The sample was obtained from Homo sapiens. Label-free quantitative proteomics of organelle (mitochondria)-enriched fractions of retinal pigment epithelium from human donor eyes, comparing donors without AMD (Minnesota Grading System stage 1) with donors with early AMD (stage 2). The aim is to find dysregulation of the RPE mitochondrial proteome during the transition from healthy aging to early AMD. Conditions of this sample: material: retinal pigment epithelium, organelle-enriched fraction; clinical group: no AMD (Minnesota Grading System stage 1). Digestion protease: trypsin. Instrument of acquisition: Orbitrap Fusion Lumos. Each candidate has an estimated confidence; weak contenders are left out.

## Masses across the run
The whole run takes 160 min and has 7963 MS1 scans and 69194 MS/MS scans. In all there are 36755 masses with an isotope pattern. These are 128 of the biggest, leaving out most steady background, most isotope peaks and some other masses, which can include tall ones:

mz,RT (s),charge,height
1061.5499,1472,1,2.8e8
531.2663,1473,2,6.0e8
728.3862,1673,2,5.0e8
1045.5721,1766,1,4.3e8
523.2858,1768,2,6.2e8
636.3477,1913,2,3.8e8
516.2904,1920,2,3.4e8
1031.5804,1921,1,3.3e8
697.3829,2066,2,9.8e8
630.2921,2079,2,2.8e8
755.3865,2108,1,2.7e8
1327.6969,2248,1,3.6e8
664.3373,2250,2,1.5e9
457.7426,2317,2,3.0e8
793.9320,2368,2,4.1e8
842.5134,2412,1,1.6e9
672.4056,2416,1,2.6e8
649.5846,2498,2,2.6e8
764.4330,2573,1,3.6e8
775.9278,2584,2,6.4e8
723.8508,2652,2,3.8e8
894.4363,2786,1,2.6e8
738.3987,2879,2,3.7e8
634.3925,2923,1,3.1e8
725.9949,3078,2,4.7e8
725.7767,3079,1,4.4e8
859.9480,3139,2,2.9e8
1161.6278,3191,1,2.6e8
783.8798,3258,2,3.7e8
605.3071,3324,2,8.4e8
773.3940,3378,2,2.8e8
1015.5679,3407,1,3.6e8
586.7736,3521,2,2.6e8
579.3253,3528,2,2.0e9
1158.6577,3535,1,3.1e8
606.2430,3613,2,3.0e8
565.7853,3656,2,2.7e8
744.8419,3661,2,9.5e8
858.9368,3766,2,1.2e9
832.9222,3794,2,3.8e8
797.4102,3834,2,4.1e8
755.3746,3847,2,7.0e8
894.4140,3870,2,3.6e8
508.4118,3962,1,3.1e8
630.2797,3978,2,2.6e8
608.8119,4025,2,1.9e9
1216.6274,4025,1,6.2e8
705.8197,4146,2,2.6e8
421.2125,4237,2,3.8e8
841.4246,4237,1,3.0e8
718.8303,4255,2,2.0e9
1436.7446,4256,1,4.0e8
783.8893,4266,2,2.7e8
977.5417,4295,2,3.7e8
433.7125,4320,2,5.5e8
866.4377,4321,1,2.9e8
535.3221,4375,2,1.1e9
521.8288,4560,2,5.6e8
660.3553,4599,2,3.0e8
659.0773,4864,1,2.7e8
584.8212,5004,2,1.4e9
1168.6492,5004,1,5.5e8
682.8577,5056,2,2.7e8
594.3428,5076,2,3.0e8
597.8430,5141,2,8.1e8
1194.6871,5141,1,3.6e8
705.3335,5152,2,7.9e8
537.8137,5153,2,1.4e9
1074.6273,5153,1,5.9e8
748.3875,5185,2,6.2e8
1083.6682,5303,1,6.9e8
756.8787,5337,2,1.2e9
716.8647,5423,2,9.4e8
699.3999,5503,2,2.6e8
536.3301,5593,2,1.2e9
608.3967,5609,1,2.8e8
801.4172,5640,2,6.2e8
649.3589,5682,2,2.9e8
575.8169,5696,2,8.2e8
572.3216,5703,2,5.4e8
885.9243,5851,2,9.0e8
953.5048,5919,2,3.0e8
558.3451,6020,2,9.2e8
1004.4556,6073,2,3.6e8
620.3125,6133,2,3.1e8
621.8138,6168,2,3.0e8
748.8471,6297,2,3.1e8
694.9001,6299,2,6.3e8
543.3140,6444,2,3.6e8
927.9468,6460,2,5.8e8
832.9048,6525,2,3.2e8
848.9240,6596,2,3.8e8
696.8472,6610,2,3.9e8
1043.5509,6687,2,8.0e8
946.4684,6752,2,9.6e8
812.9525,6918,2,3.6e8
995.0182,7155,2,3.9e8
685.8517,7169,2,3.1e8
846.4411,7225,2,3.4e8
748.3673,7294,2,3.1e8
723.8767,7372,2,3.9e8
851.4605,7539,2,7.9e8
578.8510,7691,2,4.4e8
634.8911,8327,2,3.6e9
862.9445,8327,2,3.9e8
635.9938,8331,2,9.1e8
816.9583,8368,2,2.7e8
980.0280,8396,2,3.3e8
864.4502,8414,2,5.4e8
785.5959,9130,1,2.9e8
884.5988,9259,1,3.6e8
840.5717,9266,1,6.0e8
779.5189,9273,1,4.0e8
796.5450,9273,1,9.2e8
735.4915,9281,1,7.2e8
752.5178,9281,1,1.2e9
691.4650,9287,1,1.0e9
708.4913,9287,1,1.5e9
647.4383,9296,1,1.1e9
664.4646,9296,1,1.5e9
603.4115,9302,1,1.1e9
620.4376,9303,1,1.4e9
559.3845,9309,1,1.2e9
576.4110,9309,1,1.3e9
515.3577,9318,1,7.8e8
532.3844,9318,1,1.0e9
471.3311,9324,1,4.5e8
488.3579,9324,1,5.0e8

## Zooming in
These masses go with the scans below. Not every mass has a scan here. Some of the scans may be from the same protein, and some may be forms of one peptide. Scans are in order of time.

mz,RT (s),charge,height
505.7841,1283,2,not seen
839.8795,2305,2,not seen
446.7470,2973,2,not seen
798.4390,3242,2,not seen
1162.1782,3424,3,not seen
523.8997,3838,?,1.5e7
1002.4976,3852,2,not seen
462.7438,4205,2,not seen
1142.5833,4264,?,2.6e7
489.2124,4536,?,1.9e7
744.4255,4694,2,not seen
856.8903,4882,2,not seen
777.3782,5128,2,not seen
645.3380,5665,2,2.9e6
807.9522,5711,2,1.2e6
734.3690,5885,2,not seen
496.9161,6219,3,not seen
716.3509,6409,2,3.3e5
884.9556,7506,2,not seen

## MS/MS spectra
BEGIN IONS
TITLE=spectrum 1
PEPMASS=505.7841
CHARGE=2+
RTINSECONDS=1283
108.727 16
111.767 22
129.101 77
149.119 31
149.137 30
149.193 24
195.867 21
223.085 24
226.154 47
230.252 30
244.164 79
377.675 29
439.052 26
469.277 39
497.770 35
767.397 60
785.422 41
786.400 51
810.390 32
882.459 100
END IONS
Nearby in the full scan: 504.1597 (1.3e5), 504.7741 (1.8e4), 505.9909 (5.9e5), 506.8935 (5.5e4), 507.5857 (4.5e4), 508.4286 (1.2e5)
Annotated peaks:
y2	244.164
y4	469.277
y7	785.422
y8	882.459
b2	226.154
b7	767.397
y1-H2O	129.101
Leading candidate: KPSQTPQPK, high, 99%
Protein: Receptor expression-enhancing protein 6 (REEP6, Q96HR9)

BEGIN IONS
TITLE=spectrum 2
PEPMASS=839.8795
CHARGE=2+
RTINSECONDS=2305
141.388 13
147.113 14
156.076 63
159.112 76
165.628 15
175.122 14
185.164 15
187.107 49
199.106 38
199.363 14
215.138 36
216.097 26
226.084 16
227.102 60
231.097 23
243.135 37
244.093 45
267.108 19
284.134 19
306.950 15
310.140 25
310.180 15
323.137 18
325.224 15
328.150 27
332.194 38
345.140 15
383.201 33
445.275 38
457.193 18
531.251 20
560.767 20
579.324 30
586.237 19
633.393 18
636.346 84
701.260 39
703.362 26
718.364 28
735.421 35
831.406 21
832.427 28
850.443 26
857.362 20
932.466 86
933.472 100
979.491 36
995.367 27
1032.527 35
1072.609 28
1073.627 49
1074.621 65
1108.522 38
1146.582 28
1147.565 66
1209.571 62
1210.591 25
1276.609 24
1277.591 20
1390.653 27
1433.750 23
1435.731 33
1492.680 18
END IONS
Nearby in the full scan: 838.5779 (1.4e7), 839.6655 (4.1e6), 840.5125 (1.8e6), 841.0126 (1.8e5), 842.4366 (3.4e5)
Annotated peaks:
y1	156.076
y2	284.134
y3	383.201
y5	579.324
y6	636.346
y7	735.421
y8	850.443
y9	979.491
y10	1108.522
y11	1209.571
b2	244.093
y2-NH3	267.108
y8-H2O	832.427
b2-H2O	226.084
b3-H2O	323.137
a2	216.097
internal PET-H2O	310.140
internal PET	328.150
internal PETE	457.193
internal PETEE	586.237
internal PETEED	701.260
Leading candidate: ENPETEEDVGPVVQH, high, 99%
Protein: Integrin alpha-V (ITGAV, P06756)

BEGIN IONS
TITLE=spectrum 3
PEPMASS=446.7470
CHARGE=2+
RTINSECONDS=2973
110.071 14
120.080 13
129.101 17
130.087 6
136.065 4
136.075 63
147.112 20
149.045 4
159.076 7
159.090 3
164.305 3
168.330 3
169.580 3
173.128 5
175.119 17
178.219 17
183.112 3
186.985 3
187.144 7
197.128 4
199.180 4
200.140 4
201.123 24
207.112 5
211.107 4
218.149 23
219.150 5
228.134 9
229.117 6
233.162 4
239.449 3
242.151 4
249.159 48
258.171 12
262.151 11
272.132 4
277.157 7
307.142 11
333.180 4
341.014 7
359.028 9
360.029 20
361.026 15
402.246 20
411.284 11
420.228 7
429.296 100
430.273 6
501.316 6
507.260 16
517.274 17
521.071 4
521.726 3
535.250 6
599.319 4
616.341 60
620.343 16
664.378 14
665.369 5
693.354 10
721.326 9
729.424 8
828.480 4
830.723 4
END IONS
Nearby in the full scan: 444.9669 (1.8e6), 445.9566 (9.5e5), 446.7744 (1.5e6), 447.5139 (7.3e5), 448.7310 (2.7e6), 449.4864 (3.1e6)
Annotated peaks:
y1	175.119
y3	402.246
y4	517.274
y5	616.341
y6	729.424
b2	277.157
y2-NH3	272.132
y5-NH3	599.319
a2	249.159
imm. Y	136.075
Leading candidate: YIVDLNR, high, 98%
Protein: WASH complex subunit 5 (WASHC5, Q12768)

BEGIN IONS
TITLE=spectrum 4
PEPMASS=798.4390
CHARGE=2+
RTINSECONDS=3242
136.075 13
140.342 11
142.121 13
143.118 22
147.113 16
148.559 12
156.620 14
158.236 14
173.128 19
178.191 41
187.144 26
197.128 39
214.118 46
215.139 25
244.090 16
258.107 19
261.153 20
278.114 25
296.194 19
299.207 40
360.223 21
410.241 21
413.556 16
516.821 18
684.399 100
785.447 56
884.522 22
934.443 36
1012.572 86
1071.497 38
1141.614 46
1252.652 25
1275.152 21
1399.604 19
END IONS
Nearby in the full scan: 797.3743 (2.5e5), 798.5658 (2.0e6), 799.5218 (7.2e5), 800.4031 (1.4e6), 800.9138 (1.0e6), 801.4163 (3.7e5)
Annotated peaks:
y1	147.113
y2	261.153
y3	360.223
y7	684.399
y8	785.447
y9	884.522
y11	1012.572
y12	1141.614
b3	214.118
y13-NH3	1252.652
internal QE	258.107
Leading candidate: VGGIQEGAVTPAGVVNK, high, 99%
Protein: 7-dehydrocholesterol reductase (DHCR7, Q9UBM7)

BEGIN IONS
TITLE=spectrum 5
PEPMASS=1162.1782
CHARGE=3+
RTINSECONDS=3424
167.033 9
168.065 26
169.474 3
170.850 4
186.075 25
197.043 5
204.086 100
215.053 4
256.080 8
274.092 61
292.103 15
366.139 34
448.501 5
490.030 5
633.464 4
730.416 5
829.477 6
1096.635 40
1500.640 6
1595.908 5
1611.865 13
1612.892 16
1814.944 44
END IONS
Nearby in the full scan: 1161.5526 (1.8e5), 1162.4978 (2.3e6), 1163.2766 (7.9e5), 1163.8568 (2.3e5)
Annotated peaks:
y7	730.416
y8	829.477
y11	1096.635
oxonium HexNAc-2H2O	168.065
oxonium HexNAc-H2O	186.075
oxonium HexNAc	204.086
oxonium NeuAc-H2O	274.092
oxonium NeuAc	292.103
oxonium HexHexNAc	366.139
Y0	1611.865
Y1	1814.944
Leading candidate: AN(+1872.65)TTQPGIVEGGQVLK, fairly high, 90%
Protein: Integrin alpha-V (ITGAV, P06756)

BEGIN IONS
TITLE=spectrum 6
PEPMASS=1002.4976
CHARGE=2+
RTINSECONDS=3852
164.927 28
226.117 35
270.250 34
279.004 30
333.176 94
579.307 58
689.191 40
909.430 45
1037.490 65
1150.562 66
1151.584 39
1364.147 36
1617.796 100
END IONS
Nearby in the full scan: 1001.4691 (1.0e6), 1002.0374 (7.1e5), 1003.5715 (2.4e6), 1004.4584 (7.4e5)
Annotated peaks:
y3	333.176
y5	579.307
y8	909.430
y9	1037.490
y10	1150.562
y14	1617.796
internal PQ	226.117
Leading candidate: KEEPQELLQSQDFVGEK, fairly high, 90%
Protein: Arginyl-tRNA--protein transferase 1 (ATE1, O95260)

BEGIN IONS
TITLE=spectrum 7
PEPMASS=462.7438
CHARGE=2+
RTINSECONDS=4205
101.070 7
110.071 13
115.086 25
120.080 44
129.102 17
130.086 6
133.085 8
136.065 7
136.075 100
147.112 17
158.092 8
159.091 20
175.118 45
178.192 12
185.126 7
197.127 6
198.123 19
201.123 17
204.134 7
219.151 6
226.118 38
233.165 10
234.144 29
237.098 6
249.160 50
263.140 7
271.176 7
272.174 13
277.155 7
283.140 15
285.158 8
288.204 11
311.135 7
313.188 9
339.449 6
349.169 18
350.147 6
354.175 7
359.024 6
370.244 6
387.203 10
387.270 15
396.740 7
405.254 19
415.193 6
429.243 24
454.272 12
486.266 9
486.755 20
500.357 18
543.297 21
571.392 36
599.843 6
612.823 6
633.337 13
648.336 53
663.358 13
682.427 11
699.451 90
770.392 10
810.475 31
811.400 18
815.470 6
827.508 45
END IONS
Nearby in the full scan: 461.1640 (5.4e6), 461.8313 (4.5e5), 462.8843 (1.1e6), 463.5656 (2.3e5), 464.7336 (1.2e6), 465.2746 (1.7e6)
Annotated peaks:
y1	147.112
y2	234.144
y3	349.169
y5	648.336
y6	811.400
b2	277.155
y1-H2O	129.102
y1-NH3	130.086
a2	249.160
imm. Y	136.075
imm. W	159.091
Leading candidate: LYWLDSK, fairly high, 95%
Protein: Very low-density lipoprotein receptor (VLDLR, P98155)

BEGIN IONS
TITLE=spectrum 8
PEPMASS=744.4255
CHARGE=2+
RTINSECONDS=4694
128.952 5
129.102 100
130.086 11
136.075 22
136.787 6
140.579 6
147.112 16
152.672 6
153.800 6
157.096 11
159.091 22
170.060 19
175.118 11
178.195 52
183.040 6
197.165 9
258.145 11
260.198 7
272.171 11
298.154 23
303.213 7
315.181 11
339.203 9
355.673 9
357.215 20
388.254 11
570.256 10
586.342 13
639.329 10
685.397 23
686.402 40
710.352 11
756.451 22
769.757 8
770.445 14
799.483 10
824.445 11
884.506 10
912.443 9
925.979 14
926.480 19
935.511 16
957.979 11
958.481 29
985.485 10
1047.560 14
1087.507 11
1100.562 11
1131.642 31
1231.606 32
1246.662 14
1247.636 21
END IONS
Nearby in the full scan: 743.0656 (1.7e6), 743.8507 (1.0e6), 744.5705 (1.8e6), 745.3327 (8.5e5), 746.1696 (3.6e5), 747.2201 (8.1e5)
Annotated peaks:
y1	147.112
y3	388.254
y8	935.511
y10	1131.642
y11	1246.662
b3	357.215
b8	824.445
y1-H2O	129.102
y1-NH3	130.086
y2-NH3	258.145
b3-H2O	339.203
imm. Y	136.075
Leading candidate: KIDPVGVDYILQK, high, 99%
Protein: Bridge-like lipid transfer protein family member 1 (BLTP1, Q2LD37)

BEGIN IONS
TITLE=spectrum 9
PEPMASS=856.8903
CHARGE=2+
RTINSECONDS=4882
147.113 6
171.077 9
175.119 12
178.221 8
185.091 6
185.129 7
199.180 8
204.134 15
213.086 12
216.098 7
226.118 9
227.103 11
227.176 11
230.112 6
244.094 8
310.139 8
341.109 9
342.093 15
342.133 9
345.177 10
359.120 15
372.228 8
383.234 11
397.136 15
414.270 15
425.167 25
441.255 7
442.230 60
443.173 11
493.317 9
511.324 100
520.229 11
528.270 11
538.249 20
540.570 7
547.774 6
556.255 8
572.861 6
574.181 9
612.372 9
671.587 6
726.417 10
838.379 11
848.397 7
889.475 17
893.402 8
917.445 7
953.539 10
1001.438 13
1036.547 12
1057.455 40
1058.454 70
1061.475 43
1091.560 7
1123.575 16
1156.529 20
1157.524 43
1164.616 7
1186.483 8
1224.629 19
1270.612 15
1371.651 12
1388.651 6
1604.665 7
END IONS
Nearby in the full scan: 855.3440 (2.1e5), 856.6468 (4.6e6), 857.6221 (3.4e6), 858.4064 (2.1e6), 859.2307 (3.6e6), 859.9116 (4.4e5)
Annotated peaks: no ion series assigned
Leading candidate: no peptide assigned

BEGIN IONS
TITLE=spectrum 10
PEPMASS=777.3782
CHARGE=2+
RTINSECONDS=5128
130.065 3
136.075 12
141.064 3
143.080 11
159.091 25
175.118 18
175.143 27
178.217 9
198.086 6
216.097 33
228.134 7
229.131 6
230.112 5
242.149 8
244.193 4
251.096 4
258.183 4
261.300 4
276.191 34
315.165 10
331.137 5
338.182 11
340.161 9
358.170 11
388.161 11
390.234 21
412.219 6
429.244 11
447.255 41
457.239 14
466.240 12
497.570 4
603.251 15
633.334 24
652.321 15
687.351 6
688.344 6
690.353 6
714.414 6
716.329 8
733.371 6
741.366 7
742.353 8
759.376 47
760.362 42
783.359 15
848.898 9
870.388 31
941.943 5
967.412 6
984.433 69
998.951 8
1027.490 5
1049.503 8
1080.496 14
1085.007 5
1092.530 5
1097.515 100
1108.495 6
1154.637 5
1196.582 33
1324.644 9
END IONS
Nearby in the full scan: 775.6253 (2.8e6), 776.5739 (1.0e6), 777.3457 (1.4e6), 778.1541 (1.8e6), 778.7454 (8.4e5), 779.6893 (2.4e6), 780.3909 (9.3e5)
Annotated peaks:
y1	175.118
y2	338.182
y3	466.240
y4	652.321
y5	783.359
y6	870.388
y7	984.433
y8	1097.515
y9	1196.582
y10	1324.644
b2	143.080
b3	230.112
b4	358.170
b5	457.239
y7-NH3	967.412
y8-NH3	1080.496
b4-H2O	340.161
a5	429.244
internal SQ-H2O	198.086
internal SQ	216.097
internal QV	228.134
internal SQV	315.165
imm. Y	136.075
imm. W	159.091
Leading candidate: AASQVLNSMWQYR, high, 99%
Protein: Catenin delta-2 (CTNND2, Q9UQB3)

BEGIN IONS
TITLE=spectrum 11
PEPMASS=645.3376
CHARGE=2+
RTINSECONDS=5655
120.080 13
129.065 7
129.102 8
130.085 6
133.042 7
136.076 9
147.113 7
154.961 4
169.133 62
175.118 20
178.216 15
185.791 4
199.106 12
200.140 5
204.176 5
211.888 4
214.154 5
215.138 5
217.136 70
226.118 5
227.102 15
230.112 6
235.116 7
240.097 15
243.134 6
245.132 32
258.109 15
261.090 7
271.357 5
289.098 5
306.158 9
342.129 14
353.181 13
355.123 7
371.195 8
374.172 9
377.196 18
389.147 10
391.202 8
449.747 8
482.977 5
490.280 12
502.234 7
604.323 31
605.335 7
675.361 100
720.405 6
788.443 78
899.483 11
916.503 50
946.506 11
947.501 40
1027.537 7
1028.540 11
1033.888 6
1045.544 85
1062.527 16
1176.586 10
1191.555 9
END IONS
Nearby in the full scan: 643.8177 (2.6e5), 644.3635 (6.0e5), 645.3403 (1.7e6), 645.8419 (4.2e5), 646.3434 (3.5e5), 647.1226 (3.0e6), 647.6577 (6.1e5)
Annotated peaks:
y1	175.118
y2	306.158
y3	377.196
y4	490.280
y5	604.323
y6	675.361
y7	788.443
y8	916.503
y9	1045.544
y10	1176.586
b2	245.132
b3	374.172
b4	502.234
y8-NH3	899.483
y9-H2O	1027.537
a2	217.136
internal EQ-CO	230.112
internal EQ-H2O	240.097
internal EQ	258.109
internal ME	261.090
internal EQL-H2O	353.181
internal EQL	371.195
internal MEQ	389.147
Leading candidate: LMEQLANLAMR, fairly high, 90% or LMEQLANIAMR, very low, 5%
These differ only by I and L, which have the same mass.
Protein: TBC1 domain family member 9B (TBC1D9B, Q66K14) (or a close relative)

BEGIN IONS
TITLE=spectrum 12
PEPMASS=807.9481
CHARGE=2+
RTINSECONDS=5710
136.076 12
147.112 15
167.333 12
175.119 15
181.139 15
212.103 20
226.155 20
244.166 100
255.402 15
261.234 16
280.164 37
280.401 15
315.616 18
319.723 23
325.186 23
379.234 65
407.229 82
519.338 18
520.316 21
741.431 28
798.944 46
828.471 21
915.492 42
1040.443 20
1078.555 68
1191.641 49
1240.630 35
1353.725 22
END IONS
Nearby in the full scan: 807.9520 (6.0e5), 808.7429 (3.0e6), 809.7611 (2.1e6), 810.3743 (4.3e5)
Annotated peaks:
y1	147.112
y2	244.166
y7	741.431
y9	915.492
y10	1078.555
y11	1191.641
b3	325.186
y2-H2O	226.155
b4-NH3	407.229
b5-NH3	520.316
b12-H2O	1240.630
b13-H2O	1353.725
parent-H2O++	798.944
imm. Y	136.076
Leading candidate: QPVVIYSSPGVMLPK, high, 99%
Protein: Carnitine O-acetyltransferase (CRAT, P43155)

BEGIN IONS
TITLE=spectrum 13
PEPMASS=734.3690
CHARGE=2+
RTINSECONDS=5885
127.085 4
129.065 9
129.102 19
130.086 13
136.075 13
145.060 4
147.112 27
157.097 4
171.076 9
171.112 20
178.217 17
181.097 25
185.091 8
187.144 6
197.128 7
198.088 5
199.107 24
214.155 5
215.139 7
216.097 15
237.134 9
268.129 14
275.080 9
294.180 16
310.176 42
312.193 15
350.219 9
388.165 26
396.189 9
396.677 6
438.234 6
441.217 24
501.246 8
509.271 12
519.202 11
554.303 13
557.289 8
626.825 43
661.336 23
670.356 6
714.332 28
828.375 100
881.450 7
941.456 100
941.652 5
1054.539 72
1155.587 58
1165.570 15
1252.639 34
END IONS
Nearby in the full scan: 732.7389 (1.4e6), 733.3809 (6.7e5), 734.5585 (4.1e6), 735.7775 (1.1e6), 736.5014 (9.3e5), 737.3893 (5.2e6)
Annotated peaks:
y1	147.112
y2	310.176
y3	441.217
y4	554.303
y5	714.332
y6	828.375
y7	941.456
y8	1054.539
y9	1155.587
y10	1252.639
y10++	626.825
b2	129.065
b3	216.097
y1-H2O	129.102
y1-NH3	130.086
y11-H2O++	661.336
b3-H2O	198.088
b5-H2O	396.189
b6-H2O	509.271
internal GS	145.060
internal SP-CO	157.097
internal PT-CO	171.112
internal PT-H2O	181.097
internal SP	185.091
internal TL-CO	187.144
internal TL-H2O	197.128
internal PT	199.107
internal TL	215.139
internal NC(+57.02)	275.080
internal PTL-H2O	294.180
internal PTL	312.193
internal LNC(+57.02)	388.165
internal LLNC(+57.02)	501.246
internal NC(+57.02)LM	519.202
imm. Y	136.075
Leading candidate: AGSPTLLNC(+57.02)LMYK, high, 99%
Protein: Dolichyl-diphosphooligosaccharide--protein glycosyltransferase subunit STT3B (STT3B, Q8TCJ2)

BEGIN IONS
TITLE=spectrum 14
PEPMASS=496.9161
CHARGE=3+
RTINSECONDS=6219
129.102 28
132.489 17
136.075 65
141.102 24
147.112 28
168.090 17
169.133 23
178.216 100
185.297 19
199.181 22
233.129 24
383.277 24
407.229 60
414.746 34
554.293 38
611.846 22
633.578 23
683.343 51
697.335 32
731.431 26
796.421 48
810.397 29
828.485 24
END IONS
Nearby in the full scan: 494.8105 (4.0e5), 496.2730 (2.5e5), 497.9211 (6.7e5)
Annotated peaks:
y1	147.112
y3	407.229
y4	554.293
y5	683.343
y6	796.421
y1-H2O	129.102
imm. Y	136.075
Leading candidate: SSASFNVIEFPYK, fairly high, 90%
Protein: Integrin alpha-V (ITGAV, P06756)

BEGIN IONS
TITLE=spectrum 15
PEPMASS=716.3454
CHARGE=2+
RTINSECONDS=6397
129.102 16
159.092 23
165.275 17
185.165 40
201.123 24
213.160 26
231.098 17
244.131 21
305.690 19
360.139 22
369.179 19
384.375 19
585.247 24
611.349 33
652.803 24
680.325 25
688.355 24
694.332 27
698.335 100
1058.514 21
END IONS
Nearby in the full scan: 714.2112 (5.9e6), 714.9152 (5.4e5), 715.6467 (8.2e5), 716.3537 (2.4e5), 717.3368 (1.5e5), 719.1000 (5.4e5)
Annotated peaks: no ion series assigned
Leading candidate: not identified

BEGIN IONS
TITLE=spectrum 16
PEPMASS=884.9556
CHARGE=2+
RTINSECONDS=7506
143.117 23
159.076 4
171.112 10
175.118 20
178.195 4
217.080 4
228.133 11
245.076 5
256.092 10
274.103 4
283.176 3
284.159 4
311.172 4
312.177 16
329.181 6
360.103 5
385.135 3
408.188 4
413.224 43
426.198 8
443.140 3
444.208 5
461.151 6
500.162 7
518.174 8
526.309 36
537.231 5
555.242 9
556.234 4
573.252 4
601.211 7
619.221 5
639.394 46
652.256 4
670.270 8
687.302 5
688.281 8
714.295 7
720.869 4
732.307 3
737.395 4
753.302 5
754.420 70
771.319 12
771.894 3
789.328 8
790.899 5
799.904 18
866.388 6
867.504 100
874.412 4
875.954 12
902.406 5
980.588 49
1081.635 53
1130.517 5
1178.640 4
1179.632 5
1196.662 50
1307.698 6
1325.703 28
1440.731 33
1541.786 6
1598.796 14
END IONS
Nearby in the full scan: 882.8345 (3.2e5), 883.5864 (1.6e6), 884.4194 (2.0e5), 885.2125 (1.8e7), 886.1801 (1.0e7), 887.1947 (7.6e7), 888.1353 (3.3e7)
Annotated peaks:
y1	175.118
y2	312.177
y3	413.224
y4	526.309
y5	639.394
y6	754.420
y7	867.504
y8	980.588
y9	1081.635
y10	1196.662
y11	1325.703
y12	1440.731
y12++	720.869
y13	1541.786
y14	1598.796
y14++	799.904
b2	171.112
b3	228.133
b4	329.181
b5	444.208
b6	573.252
b7	688.281
b8	789.328
b9	902.406
b11	1130.517
y6-NH3	737.395
y10-NH3	1179.632
y11-H2O	1307.698
y14-H2O++	790.899
b4-H2O	311.172
b5-H2O	426.198
b6-H2O	555.242
b7-H2O	670.270
b8-H2O	771.319
a2	143.117
a9	874.412
parent-H2O++	875.954
internal GT	159.076
internal TD	217.080
internal DE	245.076
internal GTD-H2O	256.092
internal GTD	274.103
internal DED	360.103
internal TDED	461.151
Leading candidate: GLGTDEDTIIDIITHR, high, 99%
Protein: Annexin A6 (ANXA6, P08133)

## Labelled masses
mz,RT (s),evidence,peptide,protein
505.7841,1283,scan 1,KPSQTPQPK,REEP6
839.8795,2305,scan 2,ENPETEEDVGPVVQH,ITGAV
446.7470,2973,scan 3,YIVDLNR,WASHC5
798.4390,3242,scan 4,VGGIQEGAVTPAGVVNK,DHCR7
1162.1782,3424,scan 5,AN(+1872.65)TTQPGIVEGGQVLK,ITGAV
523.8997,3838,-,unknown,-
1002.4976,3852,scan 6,KEEPQELLQSQDFVGEK,ATE1
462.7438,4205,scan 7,LYWLDSK,VLDLR
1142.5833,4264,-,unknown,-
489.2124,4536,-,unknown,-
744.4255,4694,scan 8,KIDPVGVDYILQK,BLTP1
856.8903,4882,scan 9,unknown,-
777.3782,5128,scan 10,AASQVLNSMWQYR,CTNND2
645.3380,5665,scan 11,LMEQLANLAMR,TBC1D9B (or a close relative)
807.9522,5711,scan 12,QPVVIYSSPGVMLPK,CRAT
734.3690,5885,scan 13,AGSPTLLNC(+57.02)LMYK,STT3B
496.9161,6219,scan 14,SSASFNVIEFPYK,ITGAV
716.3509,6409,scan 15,unknown,-
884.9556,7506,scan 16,GLGTDEDTIIDIITHR,ANXA6

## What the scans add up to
- Scans 2, 5 and 14: 3 peptides of Integrin alpha-V (ITGAV, P06756). These scans cover residues 73-88, 794-808 and 952-964 of its 1048 residues.